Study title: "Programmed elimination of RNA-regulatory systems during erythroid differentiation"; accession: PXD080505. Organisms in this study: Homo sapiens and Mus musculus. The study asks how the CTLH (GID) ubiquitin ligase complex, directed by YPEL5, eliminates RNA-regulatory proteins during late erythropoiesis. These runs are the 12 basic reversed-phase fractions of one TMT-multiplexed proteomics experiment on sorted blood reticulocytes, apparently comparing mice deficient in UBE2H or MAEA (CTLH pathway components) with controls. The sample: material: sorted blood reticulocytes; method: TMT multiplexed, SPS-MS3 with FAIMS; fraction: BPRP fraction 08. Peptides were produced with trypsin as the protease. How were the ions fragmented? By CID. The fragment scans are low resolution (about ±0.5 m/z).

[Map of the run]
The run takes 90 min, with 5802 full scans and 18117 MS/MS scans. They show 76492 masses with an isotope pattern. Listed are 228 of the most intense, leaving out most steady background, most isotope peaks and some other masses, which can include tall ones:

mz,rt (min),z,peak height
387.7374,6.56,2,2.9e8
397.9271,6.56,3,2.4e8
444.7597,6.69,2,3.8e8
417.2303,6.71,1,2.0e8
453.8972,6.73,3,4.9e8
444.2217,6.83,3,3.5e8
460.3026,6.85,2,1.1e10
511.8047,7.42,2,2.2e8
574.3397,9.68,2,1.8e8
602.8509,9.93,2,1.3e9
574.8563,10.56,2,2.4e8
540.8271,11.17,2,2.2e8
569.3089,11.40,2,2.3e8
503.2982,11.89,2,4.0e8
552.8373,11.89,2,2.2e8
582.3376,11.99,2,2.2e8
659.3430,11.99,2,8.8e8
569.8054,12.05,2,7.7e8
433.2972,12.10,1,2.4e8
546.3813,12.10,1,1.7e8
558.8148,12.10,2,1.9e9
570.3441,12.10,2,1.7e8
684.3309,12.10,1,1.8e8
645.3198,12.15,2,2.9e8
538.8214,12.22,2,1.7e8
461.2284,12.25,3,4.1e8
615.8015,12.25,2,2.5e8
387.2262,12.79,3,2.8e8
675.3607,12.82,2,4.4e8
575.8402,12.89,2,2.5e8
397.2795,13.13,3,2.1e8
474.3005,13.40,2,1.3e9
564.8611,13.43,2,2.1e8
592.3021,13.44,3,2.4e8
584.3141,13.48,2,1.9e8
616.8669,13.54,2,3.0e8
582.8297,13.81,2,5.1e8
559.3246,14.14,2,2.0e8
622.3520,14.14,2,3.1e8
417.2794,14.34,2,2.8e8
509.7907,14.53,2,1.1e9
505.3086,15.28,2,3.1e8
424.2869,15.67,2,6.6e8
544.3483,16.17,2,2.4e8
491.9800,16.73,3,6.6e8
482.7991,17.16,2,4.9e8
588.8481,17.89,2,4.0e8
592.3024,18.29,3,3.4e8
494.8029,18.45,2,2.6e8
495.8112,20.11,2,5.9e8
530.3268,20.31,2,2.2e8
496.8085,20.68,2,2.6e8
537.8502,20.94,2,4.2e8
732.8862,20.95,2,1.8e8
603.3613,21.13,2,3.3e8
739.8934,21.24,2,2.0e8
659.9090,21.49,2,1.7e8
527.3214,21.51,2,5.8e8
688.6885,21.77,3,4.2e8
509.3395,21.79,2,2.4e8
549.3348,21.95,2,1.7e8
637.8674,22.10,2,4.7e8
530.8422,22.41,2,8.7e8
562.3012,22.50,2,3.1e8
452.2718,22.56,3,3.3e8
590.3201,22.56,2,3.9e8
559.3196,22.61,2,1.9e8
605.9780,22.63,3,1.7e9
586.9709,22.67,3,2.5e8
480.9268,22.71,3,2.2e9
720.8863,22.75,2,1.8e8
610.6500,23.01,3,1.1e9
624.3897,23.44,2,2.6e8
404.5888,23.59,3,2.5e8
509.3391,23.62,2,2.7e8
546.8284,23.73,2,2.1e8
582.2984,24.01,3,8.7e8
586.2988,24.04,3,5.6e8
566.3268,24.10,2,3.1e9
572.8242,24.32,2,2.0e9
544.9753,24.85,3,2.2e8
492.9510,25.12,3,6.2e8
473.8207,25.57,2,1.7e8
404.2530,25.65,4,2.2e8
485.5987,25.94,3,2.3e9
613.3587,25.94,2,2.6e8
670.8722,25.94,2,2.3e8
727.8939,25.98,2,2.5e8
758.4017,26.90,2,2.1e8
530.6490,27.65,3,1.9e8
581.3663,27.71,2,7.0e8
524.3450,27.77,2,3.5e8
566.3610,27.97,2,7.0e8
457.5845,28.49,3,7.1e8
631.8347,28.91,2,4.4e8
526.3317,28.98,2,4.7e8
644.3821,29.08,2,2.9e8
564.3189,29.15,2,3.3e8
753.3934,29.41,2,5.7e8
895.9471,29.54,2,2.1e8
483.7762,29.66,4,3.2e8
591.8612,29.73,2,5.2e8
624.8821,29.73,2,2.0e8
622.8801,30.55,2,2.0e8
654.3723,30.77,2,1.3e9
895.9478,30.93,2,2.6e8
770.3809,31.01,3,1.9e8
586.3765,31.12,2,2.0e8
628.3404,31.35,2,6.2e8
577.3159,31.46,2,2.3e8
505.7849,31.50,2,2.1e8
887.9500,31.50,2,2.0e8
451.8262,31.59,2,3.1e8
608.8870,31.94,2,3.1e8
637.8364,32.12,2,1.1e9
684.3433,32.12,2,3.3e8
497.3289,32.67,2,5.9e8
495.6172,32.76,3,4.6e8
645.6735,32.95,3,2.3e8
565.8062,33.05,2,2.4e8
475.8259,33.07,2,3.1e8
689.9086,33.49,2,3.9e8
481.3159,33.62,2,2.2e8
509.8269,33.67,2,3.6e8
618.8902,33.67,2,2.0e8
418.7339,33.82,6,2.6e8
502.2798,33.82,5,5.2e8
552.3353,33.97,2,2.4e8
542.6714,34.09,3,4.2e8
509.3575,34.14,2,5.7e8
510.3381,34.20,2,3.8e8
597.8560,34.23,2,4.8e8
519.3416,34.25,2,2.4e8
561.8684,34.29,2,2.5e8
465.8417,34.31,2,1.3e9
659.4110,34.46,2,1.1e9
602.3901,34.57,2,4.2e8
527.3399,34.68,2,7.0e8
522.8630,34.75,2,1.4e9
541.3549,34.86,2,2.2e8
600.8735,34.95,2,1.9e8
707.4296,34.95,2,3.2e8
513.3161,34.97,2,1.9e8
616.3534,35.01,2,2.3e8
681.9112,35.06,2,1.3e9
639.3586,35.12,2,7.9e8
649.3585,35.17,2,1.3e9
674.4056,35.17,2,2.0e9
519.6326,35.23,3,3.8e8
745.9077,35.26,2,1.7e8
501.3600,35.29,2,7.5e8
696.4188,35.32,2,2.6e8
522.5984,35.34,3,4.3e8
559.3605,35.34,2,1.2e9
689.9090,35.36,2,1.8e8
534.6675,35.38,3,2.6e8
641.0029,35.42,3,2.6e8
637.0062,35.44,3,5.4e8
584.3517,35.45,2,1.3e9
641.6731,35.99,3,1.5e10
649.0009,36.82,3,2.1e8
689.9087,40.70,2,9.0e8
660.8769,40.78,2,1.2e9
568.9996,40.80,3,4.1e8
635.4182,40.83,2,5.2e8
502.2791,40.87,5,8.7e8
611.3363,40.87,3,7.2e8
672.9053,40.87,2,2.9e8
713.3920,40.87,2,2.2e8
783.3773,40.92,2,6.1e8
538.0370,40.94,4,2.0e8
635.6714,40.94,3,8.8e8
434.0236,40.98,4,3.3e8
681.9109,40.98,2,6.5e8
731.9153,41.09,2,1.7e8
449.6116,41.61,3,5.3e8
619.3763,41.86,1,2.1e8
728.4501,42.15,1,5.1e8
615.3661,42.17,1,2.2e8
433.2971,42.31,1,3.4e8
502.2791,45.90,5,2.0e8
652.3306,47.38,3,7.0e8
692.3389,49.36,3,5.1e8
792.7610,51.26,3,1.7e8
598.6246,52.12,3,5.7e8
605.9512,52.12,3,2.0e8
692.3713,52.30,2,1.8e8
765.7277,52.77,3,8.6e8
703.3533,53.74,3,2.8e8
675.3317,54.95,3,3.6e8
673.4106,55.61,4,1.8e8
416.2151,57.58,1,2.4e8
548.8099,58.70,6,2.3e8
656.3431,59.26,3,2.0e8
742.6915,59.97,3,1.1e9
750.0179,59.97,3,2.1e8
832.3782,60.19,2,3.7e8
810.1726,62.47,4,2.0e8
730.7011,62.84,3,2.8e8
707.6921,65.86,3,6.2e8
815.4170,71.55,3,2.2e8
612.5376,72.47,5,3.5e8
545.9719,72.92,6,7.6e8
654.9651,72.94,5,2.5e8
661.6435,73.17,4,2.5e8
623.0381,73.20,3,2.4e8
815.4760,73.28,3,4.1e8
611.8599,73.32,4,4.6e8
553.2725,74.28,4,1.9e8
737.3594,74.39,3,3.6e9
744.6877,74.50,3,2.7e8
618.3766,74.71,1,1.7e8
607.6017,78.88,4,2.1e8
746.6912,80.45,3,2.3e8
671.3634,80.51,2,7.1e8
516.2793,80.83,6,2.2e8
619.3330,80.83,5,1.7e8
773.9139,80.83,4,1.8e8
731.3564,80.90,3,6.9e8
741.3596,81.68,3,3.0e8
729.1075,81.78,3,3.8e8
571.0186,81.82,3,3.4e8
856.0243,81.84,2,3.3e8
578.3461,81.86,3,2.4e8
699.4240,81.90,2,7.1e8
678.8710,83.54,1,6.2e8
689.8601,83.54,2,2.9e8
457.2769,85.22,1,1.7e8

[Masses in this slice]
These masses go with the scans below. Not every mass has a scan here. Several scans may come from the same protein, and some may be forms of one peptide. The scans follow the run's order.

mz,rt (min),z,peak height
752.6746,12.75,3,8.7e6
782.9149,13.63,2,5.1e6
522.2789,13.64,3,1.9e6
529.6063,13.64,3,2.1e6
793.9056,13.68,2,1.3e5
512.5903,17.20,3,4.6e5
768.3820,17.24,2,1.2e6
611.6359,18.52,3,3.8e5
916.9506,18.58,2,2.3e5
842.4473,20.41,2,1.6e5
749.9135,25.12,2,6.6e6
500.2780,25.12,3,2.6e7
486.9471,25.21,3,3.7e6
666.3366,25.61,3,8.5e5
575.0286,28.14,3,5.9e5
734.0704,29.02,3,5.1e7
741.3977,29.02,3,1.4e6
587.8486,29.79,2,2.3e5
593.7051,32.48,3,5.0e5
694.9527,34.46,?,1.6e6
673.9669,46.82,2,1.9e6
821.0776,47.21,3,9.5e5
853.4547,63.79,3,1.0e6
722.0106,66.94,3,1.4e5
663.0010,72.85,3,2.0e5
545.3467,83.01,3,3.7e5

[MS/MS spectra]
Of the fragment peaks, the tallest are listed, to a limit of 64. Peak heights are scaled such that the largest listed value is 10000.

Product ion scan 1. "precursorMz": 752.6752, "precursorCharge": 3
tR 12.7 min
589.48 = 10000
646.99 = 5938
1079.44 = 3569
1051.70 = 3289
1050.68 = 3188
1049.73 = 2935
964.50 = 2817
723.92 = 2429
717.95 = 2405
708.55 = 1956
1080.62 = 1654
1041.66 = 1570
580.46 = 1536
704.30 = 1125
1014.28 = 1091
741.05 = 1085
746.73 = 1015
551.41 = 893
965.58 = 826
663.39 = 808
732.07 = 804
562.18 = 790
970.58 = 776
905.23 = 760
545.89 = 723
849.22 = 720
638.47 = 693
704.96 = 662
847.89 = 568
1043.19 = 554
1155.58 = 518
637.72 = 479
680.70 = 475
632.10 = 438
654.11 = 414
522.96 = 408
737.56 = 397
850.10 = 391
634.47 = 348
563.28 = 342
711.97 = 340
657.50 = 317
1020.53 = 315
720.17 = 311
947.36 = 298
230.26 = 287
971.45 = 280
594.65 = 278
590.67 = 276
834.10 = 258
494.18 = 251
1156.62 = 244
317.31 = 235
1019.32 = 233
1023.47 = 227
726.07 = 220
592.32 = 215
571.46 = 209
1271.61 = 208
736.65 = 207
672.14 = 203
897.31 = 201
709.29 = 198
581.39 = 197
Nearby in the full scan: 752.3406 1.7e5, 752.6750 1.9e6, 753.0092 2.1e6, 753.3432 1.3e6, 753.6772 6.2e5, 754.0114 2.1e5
Interpreted peaks: no ion series assigned
Suggested sequence: no confident match

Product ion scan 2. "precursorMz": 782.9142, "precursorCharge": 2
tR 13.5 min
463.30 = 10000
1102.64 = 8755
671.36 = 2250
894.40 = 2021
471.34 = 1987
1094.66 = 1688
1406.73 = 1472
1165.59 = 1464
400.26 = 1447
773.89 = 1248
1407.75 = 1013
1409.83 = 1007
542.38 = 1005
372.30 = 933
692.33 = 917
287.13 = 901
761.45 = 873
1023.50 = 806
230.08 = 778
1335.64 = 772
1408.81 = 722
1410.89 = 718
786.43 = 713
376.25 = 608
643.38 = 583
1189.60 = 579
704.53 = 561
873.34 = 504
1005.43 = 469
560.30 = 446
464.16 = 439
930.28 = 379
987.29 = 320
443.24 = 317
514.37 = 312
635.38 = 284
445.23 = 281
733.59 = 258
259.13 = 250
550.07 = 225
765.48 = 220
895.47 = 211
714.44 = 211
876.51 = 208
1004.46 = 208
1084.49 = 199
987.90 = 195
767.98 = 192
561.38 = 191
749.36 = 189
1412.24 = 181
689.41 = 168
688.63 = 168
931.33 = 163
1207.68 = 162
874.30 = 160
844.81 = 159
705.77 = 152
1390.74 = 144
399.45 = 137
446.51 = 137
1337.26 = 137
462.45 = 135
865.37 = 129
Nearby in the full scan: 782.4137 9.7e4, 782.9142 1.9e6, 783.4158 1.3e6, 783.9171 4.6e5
Interpreted peaks:
376.25: y1
463.30: y2
635.38: y4
692.33: y5
894.40: y7
1023.50: y8
1094.66: y9
1165.59: y10
287.13: b1
400.26: b2
471.34: b3
542.38: b4
671.36: b5
786.43: b6
873.34: b7
1102.64: b10
1189.60: b11
445.23: y2-H2O
560.30: y3-H2O
761.45: y6-H2O
876.51: y7-H2O
1005.43: y8-H2O
1084.49: b10-H2O
259.13: a1
372.30: a2
443.24: a3
514.37: a4
643.38: a5
773.89: precursor-H2O^2
464.16: y2 iso1
874.30: b7 iso1
895.47: y7 iso1
Suggested sequence: (+229.16)-GLAAEDSGGDSK(+229.16), 99%

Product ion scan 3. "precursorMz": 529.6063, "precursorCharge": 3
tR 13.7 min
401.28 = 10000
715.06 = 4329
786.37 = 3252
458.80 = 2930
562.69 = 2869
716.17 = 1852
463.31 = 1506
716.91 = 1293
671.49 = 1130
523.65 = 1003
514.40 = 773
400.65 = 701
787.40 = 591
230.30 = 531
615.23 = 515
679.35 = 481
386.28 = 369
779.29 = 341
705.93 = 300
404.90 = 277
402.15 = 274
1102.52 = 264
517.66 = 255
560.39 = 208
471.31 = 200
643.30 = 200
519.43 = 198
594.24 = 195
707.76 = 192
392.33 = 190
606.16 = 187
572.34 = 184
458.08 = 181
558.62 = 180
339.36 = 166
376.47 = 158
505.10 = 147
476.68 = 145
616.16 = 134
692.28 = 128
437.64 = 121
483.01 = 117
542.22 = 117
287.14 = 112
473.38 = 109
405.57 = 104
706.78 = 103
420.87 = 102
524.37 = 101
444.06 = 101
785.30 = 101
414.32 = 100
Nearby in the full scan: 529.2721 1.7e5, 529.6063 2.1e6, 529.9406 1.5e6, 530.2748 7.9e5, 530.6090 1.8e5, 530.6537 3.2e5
Against scan 2, the neutral mass is about 21.98 Da heavier. The peaks in common include that scan's b3, b5 and y2.
Interpreted peaks:
463.31: y2
779.29: y6
458.80: y7^2
471.31: b3
671.49: b5
404.90: b6^2
562.69: b10^2
560.39: y3-H2O
Suggested sequence: (+229.16)-GLAAEDSGGDSK(+229.16), carrying a sodium ion in place of a proton (+21.982 Da) at an undetermined site, 90%

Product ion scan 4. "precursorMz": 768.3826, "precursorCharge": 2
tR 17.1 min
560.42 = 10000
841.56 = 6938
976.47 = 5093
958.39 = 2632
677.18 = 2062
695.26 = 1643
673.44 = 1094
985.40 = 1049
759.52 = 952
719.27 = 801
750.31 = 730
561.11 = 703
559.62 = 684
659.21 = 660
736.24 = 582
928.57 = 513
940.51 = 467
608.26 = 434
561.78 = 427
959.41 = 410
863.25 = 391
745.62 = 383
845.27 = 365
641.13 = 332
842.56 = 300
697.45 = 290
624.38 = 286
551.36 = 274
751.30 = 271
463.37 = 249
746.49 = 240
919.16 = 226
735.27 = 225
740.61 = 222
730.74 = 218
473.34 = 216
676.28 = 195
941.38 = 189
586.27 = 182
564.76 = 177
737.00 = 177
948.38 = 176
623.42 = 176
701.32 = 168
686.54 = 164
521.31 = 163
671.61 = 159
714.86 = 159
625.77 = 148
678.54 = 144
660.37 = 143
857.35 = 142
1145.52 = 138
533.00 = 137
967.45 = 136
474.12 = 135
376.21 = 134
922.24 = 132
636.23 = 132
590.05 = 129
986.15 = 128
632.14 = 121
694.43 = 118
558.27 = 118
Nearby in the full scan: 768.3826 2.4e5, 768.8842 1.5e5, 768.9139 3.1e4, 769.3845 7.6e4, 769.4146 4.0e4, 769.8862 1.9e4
Interpreted peaks:
463.37: y2
560.42: y3
673.44: y4
841.56: y6
928.57: y7
608.26: b6
695.26: b7
863.25: b9
976.47: b10
677.18: b7-H2O
845.27: b9-H2O
958.39: b10-H2O
759.52: precursor-H2O^2
842.56: y6 iso1
Suggested sequence: SSDTC(+57.02)GSPALPSK(+229.16), 99%

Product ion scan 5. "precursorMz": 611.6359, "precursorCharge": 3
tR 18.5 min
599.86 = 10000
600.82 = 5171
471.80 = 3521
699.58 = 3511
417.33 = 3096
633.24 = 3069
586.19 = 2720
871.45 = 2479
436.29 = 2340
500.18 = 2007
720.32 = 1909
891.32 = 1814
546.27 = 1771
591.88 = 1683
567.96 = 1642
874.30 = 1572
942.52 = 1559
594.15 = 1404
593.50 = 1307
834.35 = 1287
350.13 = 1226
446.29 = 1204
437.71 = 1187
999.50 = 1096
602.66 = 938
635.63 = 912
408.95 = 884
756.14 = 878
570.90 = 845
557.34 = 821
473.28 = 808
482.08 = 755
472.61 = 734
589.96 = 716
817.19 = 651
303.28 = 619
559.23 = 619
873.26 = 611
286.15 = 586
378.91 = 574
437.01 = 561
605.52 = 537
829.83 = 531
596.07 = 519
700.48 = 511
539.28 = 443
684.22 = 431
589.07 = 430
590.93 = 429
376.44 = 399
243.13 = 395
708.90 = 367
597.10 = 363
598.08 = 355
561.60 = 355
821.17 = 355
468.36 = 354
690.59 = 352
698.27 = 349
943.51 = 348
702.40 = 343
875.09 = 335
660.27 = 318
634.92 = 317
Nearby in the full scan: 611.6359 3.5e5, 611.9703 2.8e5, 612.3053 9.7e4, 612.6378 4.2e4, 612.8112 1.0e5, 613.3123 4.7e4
Interpreted peaks:
303.28: y2
417.33: y3
546.27: y4
633.24: y5
720.32: y6
834.35: y7
891.32: y8
446.29: y8^2
539.28: y10^2
567.96: y11^2
473.28: b2
586.19: b3
871.45: b6
436.29: b6^2
942.52: b7
471.80: b7^2
999.50: b8
500.18: b8^2
557.34: b9^2
708.90: b12^2
829.83: b14^2
286.15: y2-NH3
874.30: y8-NH3
591.88: b10-H2O^2
699.58: b4 or b12-H2O^2
943.51: b7 iso1
Suggested sequence: (+229.16)-NELLGDAGNSSENQR, 99%

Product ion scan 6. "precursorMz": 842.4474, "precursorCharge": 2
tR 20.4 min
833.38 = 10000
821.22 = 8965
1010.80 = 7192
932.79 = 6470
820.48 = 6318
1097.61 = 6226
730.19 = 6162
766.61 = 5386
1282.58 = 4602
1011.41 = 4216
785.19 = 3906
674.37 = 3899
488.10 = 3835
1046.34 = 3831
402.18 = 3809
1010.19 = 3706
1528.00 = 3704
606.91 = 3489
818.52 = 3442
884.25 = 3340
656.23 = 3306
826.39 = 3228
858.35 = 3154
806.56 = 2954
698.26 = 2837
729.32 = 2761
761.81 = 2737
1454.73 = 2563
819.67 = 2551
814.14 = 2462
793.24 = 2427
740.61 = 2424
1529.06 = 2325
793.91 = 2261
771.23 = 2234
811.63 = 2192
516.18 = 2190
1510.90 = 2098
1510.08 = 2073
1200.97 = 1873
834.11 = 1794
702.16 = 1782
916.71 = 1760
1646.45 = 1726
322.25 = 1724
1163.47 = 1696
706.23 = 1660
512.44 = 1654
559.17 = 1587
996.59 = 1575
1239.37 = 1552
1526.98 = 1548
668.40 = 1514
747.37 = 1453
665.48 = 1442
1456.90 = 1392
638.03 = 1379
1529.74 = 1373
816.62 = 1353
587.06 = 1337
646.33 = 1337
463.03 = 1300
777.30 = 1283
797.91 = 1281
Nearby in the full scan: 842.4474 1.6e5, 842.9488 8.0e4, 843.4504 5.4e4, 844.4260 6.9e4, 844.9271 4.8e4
Interpreted peaks:
729.32: y7
826.39: y8
1010.80: y10
1097.61: y11
1282.58: y13
402.18: b2
516.18: b3
587.06: b4
674.37: b5
771.23: b6
858.35: b7
656.23: b5-H2O
488.10: a3
559.17: a4
646.33: a5
833.38: precursor-H2O^2
Suggested sequence: (+229.16)-GDNASPSPSGTPLVR, 99%

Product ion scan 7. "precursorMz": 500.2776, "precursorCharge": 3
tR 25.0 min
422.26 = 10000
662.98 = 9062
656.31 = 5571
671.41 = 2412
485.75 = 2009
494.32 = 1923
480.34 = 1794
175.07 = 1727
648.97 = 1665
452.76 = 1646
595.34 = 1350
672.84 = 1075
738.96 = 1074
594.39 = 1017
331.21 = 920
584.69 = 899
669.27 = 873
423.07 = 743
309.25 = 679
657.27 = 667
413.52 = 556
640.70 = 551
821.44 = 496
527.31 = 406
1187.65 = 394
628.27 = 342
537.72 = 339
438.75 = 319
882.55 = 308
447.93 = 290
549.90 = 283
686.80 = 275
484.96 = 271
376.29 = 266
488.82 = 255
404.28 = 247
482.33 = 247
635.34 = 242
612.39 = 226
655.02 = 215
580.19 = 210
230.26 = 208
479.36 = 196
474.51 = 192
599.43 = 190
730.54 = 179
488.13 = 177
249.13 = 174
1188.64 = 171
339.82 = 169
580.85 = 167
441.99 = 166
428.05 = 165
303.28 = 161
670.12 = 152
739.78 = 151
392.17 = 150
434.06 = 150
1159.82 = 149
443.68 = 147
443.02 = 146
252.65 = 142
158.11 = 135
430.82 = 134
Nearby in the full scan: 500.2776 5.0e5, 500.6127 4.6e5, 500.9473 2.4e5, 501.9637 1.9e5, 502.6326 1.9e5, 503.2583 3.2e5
Interpreted peaks:
175.07: y1
595.34: y5
422.26: y7^2
584.69: y10^2
331.21: b1
527.31: b3
656.31: b4
452.76: b6^2
537.72: b8^2
1187.65: b9
594.39: b9^2
662.98: b10^2
494.32: precursor-H2O^3
657.27: b4 iso1
1188.64: b9 iso1
Suggested sequence: (+229.16)-TPVEPEVAIHR with a sodium ion in place of a proton (+21.982 Da); the site is not settled, 90%

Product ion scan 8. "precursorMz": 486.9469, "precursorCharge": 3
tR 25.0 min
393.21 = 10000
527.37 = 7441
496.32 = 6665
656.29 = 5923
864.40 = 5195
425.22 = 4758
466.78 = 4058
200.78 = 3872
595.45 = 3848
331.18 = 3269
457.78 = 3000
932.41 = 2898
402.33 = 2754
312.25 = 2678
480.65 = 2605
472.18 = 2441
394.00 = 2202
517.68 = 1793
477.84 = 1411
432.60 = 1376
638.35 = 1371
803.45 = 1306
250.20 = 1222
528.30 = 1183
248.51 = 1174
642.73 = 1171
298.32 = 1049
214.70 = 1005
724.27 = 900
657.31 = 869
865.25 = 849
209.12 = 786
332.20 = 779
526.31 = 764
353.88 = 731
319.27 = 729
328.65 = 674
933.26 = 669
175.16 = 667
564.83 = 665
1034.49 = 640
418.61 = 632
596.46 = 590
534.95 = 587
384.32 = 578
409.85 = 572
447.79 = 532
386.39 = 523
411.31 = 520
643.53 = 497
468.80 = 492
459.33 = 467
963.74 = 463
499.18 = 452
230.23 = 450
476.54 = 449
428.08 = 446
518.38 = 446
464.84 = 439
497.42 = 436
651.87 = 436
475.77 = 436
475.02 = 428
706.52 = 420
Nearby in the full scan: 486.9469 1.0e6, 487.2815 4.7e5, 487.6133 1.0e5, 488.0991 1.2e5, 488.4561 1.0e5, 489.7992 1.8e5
Relative to scan 7, the neutral mass is about 39.99 Da lighter. Recurring here: that scan's b1, b3, b4, y1 and y5. Shifted by that mass, divided by the ion's charge: that scan's b6^2 to 432.60, b8^2 to 517.68, b10^2 to 642.73, y7^2 to 402.33, y10^2 to 564.83.
Interpreted peaks:
175.16: y1
312.25: y2
425.22: y3
496.32: y4
595.45: y5
298.32: y5^2
706.52: y6
353.88: y6^2
803.45: y7
402.33: y7^2
932.41: y8
466.78: y8^2
564.83: y10^2
331.18: b1
214.70: b2^2
527.37: b3
656.29: b4
864.40: b6
432.60: b6^2
1034.49: b8
517.68: b8^2
642.73: b10^2
393.21: y7-H2O^2
457.78: y8-H2O^2
638.35: b4-H2O
497.42: y4 iso1
528.30: b3 iso1
596.46: y5 iso1
657.31: b4 iso1
865.25: b6 iso1
933.26: y8 iso1
Suggested sequence: (+229.16)-TPVEPE(-18.01)VAIHR, 85%

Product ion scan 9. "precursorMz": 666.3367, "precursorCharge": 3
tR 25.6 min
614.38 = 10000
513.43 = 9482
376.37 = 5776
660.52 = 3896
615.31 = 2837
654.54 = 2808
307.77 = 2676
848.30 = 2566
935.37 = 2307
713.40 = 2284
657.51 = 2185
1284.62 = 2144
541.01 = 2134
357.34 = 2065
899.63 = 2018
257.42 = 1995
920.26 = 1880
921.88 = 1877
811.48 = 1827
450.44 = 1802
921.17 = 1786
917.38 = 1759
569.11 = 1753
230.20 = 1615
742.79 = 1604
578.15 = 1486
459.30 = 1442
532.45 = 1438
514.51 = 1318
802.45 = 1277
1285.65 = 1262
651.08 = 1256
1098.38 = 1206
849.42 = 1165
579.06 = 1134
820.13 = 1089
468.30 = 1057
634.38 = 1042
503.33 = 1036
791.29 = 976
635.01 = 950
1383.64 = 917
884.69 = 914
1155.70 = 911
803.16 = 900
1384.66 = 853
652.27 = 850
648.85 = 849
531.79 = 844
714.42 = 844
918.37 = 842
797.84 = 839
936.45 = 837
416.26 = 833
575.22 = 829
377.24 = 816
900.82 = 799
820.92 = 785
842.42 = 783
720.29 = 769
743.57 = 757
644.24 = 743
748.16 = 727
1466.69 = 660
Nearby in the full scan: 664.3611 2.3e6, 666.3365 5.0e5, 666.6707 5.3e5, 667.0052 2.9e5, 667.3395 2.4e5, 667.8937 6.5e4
Interpreted peaks:
376.37: y1
513.43: y2
257.42: y2^2
614.38: y3
307.77: y3^2
713.40: y4
357.34: y4^2
842.42: y5
899.63: y6
450.44: y6^2
531.79: y7^2
575.22: y8^2
748.16: y11^2
791.29: y12^2
416.26: b1
503.33: b2
720.29: b4
848.30: b5
935.37: b6
468.30: b6^2
1098.38: b7
1155.70: b8
578.15: b8^2
1284.62: b9
1383.64: b10
742.79: b11^2
811.48: b12^2
459.30: b6-H2O^2
541.01: b7-H2O^2
1466.69: b11-H2O
802.45: b12-H2O^2
660.52: precursor-H2O^3
377.24: y1 iso1
514.51: y2 iso1
615.31: y3 iso1
714.42: y4 iso1
849.42: b5 iso1
900.82: y6 iso1
936.45: b6 iso1
1285.65: b9 iso1
1384.66: b10 iso1
Suggested sequence: (+229.16)-WSC(+57.02)GQSYGEVTHK(+229.16), 99%

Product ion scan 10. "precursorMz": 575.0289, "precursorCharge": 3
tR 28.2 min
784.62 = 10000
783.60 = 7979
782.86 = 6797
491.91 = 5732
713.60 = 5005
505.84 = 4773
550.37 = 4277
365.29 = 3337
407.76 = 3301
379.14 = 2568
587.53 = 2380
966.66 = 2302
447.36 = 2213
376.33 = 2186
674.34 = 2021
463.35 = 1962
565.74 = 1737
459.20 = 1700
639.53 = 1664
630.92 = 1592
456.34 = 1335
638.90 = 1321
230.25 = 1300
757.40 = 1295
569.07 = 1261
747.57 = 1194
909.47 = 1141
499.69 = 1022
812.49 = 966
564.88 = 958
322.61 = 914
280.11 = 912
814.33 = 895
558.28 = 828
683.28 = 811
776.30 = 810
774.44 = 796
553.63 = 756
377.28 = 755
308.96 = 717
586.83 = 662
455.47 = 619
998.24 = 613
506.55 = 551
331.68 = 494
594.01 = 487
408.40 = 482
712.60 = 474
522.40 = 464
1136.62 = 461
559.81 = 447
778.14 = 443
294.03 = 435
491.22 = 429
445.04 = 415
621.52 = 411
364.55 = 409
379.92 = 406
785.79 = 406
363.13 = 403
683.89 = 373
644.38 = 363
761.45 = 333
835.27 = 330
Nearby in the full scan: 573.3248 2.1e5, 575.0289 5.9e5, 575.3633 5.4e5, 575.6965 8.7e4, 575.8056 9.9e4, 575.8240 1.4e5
Interpreted peaks:
376.33: y1
463.35: y2
550.37: y3
713.60: y4
812.49: y5
909.47: y6
455.47: y6^2
966.66: y7
1136.62: y9
644.38: b2
757.40: b3
407.76: b4^2
456.34: b5^2
505.84: b6^2
630.92: b8^2
674.34: b9^2
447.36: b5-H2O^2
587.53: b1 or b7^2
377.28: y1 iso1
Suggested sequence: (+229.16)-K(+229.16)GIGPVYSSK(+229.16), 99%

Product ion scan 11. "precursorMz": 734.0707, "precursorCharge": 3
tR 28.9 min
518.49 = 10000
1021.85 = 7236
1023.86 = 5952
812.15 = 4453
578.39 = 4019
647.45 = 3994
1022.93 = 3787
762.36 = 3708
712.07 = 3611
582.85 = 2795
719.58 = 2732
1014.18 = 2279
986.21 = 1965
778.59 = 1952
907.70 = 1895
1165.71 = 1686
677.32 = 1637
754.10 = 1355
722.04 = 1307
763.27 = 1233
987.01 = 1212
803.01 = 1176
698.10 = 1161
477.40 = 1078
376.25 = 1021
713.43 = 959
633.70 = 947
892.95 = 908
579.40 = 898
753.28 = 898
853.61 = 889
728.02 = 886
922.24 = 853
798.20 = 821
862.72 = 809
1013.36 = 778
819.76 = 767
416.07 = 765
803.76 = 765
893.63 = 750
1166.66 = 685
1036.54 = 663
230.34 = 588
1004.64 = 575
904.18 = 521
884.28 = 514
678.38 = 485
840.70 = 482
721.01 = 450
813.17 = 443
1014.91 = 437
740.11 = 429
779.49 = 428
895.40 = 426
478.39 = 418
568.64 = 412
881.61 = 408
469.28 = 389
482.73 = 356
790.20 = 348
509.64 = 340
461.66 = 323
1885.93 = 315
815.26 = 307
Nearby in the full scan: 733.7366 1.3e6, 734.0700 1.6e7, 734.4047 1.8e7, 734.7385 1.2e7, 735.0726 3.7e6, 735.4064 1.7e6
Interpreted peaks:
376.25: y1
477.40: y2
578.39: y3
677.32: y4
778.59: y5
907.70: y6
1036.54: y7
1165.71: y8
819.76: y10^2
892.95: y11^2
518.49: b5^2
582.85: b6^2
647.45: b7^2
712.07: b8^2
762.36: b9^2
812.15: b10^2
862.72: b11^2
884.28: y11-H2O^2
803.01: b10-H2O^2
853.61: b11-H2O^2
904.18: b12-H2O^2
478.39: y2 iso1
579.40: y3 iso1
678.38: y4 iso1
779.49: y5 iso1
1166.66: y8 iso1
Suggested sequence: (+229.16)-GEFK(+229.16)DEEETVTTK(+229.16), 99%

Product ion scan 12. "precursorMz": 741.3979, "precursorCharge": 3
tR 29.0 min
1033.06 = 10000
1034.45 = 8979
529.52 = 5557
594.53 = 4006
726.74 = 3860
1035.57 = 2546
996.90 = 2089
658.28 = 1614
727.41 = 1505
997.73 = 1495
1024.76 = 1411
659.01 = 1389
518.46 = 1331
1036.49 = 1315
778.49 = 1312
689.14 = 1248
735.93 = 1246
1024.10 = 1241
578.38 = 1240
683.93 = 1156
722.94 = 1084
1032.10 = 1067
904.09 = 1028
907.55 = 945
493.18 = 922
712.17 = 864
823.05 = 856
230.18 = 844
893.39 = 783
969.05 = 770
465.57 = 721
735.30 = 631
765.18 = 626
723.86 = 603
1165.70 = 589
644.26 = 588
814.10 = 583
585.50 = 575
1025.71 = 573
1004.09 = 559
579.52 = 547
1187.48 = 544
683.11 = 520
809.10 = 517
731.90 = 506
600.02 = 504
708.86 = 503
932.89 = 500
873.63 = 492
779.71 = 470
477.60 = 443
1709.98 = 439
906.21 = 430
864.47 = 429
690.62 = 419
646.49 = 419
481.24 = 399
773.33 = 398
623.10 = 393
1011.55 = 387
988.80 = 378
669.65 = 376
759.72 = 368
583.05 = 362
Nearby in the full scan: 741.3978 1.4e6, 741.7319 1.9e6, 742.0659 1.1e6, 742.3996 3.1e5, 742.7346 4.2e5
Relative to scan 11, the neutral mass is about 21.98 Da heavier. Shared peaks include that scan's b5^2, b6^2, y3, y5 and y6. Shifted by that mass, divided by the ion's charge: that scan's b7^2 to 658.28, b8^2 to 722.94, b9^2 to 773.33, b10^2 to 823.05, b11^2 to 873.63.
Interpreted peaks:
578.38: y3
778.49: y5
907.55: y6
529.52: y7^2
1187.48: y8
594.53: y8^2
904.09: y11^2
518.46: b5^2
583.05: b6^2
658.28: b7^2
722.94: b8^2
773.33: b9^2
823.05: b10^2
873.63: b11^2
585.50: y8-H2O^2
814.10: b10-H2O^2
864.47: b11-H2O^2
579.52: y3 iso1
Suggested sequence: (+229.16)-GEFK(+229.16)DEEETVTTK(+229.16) with a sodium ion in place of a proton (+21.982 Da) (unlocalised), 90%

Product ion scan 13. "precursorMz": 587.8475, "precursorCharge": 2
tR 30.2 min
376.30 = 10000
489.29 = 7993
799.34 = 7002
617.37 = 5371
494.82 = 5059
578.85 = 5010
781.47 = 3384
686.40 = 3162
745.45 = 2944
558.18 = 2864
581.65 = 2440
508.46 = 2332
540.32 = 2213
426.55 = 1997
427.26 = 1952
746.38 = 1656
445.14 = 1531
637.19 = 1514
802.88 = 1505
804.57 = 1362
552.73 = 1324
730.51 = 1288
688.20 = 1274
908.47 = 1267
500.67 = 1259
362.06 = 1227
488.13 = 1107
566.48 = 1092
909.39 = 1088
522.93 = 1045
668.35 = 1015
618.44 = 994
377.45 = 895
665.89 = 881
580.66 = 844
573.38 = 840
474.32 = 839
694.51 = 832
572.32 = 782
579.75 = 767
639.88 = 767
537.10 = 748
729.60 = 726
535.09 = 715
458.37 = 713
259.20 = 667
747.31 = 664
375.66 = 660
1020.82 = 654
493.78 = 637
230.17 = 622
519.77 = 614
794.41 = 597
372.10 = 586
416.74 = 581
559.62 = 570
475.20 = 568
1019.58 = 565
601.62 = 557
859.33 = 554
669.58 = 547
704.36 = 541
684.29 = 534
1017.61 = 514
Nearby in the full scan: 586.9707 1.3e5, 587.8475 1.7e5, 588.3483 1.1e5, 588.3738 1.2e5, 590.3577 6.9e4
Interpreted peaks:
376.30: y1
489.29: y2
617.37: y3
730.51: y4
494.82: y6^2
445.14: b4
558.18: b5
686.40: b6
799.34: b7
668.35: b6-H2O
578.85: precursor-H2O^2
377.45: y1 iso1
618.44: y3 iso1
Suggested sequence: SVEELQLK(+229.16), 99%

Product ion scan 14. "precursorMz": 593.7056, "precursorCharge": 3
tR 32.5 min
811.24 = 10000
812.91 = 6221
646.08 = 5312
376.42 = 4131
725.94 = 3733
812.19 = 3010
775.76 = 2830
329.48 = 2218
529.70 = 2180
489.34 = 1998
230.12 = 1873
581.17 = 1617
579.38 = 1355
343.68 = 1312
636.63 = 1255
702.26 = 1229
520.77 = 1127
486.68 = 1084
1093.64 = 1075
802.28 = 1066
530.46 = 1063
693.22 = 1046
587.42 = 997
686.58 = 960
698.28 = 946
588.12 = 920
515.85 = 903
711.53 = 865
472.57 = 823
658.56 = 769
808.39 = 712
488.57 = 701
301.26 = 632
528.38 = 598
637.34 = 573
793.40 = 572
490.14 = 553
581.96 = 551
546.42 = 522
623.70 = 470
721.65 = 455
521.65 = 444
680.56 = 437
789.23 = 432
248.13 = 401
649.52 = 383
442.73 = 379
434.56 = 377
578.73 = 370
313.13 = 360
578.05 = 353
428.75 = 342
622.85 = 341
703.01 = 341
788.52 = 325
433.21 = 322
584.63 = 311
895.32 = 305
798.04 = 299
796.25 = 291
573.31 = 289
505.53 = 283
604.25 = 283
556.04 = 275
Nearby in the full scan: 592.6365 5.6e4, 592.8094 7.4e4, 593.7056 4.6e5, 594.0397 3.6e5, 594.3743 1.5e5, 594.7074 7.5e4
Interpreted peaks:
376.42: y1
489.34: y2
721.65: y4
1093.64: y8
725.94: y9^2
329.48: b1
686.58: b2
343.68: b2^2
486.68: b5^2
646.08: b8^2
301.26: a1
658.56: a2
588.12: precursor-H2O^3
490.14: y2 iso1
Suggested sequence: (+229.16)-VK(+229.16)PTSSMTIK(+229.16), 99%

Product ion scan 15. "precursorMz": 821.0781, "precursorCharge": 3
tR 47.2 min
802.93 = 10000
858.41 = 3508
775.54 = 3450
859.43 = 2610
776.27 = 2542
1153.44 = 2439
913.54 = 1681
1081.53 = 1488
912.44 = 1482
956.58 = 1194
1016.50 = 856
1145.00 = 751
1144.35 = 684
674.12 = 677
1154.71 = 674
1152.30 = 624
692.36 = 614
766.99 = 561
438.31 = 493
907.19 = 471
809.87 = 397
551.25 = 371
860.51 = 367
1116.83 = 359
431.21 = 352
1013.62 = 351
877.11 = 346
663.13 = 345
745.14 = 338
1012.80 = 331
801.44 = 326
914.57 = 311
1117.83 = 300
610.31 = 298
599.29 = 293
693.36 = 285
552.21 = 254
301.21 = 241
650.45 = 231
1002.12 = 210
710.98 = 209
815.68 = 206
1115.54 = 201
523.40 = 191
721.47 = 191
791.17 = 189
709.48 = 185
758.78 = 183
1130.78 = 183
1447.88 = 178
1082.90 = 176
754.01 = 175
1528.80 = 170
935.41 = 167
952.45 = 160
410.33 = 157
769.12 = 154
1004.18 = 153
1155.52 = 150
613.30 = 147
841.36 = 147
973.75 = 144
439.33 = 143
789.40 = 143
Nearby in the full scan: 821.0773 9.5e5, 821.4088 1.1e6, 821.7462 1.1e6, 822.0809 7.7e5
Interpreted peaks: no ion series assigned
Suggested sequence: no peptide assigned

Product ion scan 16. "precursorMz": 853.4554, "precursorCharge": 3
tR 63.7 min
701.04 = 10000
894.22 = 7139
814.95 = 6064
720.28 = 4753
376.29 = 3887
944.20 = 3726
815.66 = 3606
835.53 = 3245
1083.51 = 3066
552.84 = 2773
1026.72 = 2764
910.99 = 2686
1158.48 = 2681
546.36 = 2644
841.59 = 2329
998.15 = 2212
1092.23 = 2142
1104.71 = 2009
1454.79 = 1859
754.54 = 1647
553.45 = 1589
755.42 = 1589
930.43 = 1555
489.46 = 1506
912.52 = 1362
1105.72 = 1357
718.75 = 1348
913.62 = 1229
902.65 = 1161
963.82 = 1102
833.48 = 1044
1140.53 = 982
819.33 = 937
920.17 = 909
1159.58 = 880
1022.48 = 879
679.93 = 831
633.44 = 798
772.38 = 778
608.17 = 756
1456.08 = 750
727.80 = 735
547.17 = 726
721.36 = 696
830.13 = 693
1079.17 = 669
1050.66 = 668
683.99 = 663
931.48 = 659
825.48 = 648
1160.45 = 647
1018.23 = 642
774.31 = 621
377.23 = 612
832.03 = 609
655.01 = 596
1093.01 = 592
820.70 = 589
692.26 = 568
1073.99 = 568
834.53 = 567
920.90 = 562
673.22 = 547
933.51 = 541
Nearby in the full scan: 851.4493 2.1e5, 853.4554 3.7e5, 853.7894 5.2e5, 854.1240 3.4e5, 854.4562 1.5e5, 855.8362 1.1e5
Interpreted peaks:
376.29: y1
489.46: y2
546.36: y3
633.44: y4
720.28: y5
819.33: y6
1104.71: y9
552.84: y9^2
701.04: y12^2
814.95: y14^2
894.22: y16^2
1022.48: y19^2
1079.17: y20^2
673.22: b6
772.38: b7
930.43: b9
1158.48: b11
1454.79: b14
727.80: b14^2
920.17: b18^2
963.82: b19^2
1092.23: b22^2
902.65: y7-H2O
912.52: b9-H2O
1140.53: b11-H2O
655.01: b13-H2O^2
910.99: b18-H2O^2
998.15: b20-H2O^2
1026.72: b21-H2O^2
377.23: y1 iso1
547.17: y3 iso1
721.36: y5 iso1
931.48: b9 iso1
1105.72: y9 iso1
1159.58: b11 iso1
Suggested sequence: WTNLGTVGTPMPAQPSTVSSGLK(+229.16), 99%

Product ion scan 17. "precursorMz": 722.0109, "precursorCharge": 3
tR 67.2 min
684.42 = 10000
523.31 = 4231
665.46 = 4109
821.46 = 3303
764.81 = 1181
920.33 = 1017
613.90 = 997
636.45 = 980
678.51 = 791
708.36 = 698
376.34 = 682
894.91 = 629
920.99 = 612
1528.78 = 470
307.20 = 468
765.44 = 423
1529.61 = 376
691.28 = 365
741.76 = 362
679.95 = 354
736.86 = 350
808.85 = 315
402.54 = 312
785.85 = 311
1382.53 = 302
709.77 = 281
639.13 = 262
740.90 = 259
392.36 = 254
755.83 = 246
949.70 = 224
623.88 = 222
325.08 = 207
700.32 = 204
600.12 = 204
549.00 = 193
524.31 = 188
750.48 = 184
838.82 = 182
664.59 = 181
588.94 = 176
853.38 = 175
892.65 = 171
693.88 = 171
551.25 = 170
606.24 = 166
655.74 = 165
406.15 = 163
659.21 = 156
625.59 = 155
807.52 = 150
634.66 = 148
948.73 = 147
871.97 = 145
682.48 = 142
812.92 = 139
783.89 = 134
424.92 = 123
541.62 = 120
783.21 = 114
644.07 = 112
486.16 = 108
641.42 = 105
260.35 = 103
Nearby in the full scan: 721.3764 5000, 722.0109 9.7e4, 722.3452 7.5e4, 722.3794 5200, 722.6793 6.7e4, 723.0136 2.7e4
Interpreted peaks:
376.34: y1
523.31: y2
636.45: y3
392.36: y4^2
600.12: y7^2
785.85: y10^2
920.33: y13^2
613.90: y13^3
665.46: y15^3
684.42: y16^3
325.08: b4
691.28: b13^2
1528.78: b14
764.81: b14^2
821.46: b15^2
894.91: b16^2
307.20: b4-H2O
755.83: b14-H2O^2
524.31: y2 iso1
1529.61: b14 iso1
Suggested sequence: (+42.01)-AGPGPGDQDEHYDFLFK(+229.16), 99%

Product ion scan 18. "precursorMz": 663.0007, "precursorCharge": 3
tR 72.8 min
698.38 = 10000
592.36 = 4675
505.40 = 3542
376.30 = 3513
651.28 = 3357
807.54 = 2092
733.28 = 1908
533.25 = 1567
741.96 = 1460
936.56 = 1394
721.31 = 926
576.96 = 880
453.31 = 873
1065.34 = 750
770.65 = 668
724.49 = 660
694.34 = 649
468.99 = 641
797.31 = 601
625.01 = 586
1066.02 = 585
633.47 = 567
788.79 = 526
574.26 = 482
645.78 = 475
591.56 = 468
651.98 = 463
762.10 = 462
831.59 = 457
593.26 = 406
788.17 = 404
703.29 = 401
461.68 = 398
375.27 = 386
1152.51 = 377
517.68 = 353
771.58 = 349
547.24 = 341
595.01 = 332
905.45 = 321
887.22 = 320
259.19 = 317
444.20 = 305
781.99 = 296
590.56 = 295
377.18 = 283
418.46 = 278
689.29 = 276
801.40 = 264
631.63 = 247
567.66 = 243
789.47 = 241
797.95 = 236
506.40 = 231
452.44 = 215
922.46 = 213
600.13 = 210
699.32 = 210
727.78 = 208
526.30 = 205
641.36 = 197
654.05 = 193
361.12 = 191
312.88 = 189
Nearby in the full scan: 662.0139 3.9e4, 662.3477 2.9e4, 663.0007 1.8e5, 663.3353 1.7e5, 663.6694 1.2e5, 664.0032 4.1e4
Interpreted peaks:
376.30: y1
505.40: y2
592.36: y3
922.46: y6
526.30: y7^2
547.24: b2
694.34: b3
807.54: b4
936.56: b5
533.25: b6^2
1152.51: b7
576.96: b7^2
698.38: b9^2
741.96: b10^2
789.47: b4-H2O
721.31: y4 or y10^2
733.28: b10-H2O^2 or b10-NH3^2
377.18: y1 iso1
506.40: y2 iso1
593.26: y3 iso1
Suggested sequence: (+229.16)-MWFLEESNESEK(+229.16), 99%

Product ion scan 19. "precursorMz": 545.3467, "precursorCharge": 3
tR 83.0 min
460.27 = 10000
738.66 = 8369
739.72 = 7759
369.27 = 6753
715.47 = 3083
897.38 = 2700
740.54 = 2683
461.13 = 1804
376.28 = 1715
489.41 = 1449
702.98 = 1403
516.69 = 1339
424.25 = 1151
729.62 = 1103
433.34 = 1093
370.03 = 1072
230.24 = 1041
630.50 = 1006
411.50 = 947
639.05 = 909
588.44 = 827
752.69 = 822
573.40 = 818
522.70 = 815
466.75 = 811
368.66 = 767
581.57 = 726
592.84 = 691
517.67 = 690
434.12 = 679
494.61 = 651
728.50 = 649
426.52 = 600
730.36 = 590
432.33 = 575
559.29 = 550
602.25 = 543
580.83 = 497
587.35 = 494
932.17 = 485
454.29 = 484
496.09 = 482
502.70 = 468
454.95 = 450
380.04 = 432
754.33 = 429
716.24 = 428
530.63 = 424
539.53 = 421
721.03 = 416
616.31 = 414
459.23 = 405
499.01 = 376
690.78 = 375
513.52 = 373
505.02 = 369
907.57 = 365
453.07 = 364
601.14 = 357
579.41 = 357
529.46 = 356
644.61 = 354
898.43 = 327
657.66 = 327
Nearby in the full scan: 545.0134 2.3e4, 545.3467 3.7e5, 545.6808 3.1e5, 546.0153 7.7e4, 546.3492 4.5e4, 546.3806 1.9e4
Interpreted peaks:
376.28: y1
489.41: y2
715.47: y4
588.44: y8^2
459.23: b2
230.24: b2^2
460.27: b6^2
516.69: b7^2
573.40: b8^2
Suggested sequence: (+229.16)-TQPILDILLK(+229.16) with a sodium ion in place of a proton (+21.982 Da) (unlocalised), 40%

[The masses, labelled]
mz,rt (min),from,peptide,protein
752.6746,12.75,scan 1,unknown,-
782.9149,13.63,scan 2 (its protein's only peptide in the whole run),(+229.16)-GLAAEDSGGDSK(+229.16),Naa10 (rests on one peptide)
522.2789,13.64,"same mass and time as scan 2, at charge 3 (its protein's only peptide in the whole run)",(+229.16)-GLAAEDSGGDSK(+229.16),Naa10 (rests on one peptide)
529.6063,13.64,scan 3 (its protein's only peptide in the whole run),"(+229.16)-GLAAEDSGGDSK(+229.16) and a sodium ion in place of a proton (+21.982 Da), position not fixed by the fragments",Naa10 (rests on one peptide)
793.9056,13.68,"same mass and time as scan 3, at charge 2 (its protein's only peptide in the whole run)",(+229.16)-GLAAEDSGGDSK(+229.16) with a sodium ion in place of a proton (+21.982 Da) (unlocalised),Naa10 (rests on one peptide)
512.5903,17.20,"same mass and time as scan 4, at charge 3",SSDTC(+57.02)GSPALPSK(+229.16),Apbb1ip
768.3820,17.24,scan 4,SSDTC(+57.02)GSPALPSK(+229.16),Apbb1ip
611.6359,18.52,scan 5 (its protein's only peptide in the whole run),(+229.16)-NELLGDAGNSSENQR,Vti1a (rests on one peptide)
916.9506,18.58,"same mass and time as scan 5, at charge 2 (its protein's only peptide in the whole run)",(+229.16)-NELLGDAGNSSENQR,Vti1a (rests on one peptide)
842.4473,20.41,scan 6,(+229.16)-GDNASPSPSGTPLVR,Skic2
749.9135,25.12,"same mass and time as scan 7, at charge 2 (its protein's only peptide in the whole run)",(+229.16)-TPVEPEVAIHR with a sodium ion in place of a proton (+21.982 Da); the site is not settled,Rps20 (rests on one peptide)
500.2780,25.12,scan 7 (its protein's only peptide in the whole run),(+229.16)-TPVEPEVAIHR with a sodium ion in place of a proton (+21.982 Da) (unlocalised),Rps20 (rests on one peptide)
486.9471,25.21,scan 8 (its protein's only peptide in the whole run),(+229.16)-TPVEPE(-18.01)VAIHR,Rps20 (rests on one peptide)
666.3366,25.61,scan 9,(+229.16)-WSC(+57.02)GQSYGEVTHK(+229.16),Vps13a
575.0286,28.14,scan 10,(+229.16)-K(+229.16)GIGPVYSSK(+229.16),Adss2
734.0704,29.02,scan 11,(+229.16)-GEFK(+229.16)DEEETVTTK(+229.16),Clint1
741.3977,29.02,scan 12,(+229.16)-GEFK(+229.16)DEEETVTTK(+229.16) with a sodium ion in place of a proton (+21.982 Da) (unlocalised),Clint1
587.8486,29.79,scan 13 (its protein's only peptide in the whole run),SVEELQLK(+229.16),Clip1 (rests on one peptide)
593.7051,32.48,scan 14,(+229.16)-VK(+229.16)PTSSMTIK(+229.16),Tsg101
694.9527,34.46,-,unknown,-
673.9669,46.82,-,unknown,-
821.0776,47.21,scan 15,unknown,-
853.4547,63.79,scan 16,WTNLGTVGTPMPAQPSTVSSGLK(+229.16),Apbb1ip
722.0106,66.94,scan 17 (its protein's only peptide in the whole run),(+42.01)-AGPGPGDQDEHYDFLFK(+229.16),Rab43 (rests on one peptide)
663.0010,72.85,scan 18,(+229.16)-MWFLEESNESEK(+229.16),Vps13a
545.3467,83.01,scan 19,(+229.16)-TQPILDILLK(+229.16) + a sodium ion in place of a proton (+21.982 Da) (site open) (only a guess),"Cab39, if the peptide is right"

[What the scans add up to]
- Scans 4 and 16: 2 peptides of Amyloid beta A4 precursor protein-binding family B member 1-interacting protein (Apbb1ip, Q8R5A3). These scans cover residues 443-465 and 531-543 of its 670 residues.
- Scans 9 and 18: 2 peptides of Intermembrane lipid transfer protein VPS13A (Vps13a, Q5H8C4). These scans cover residues 1690-1701 and 2453-2465 of its 3166 residues.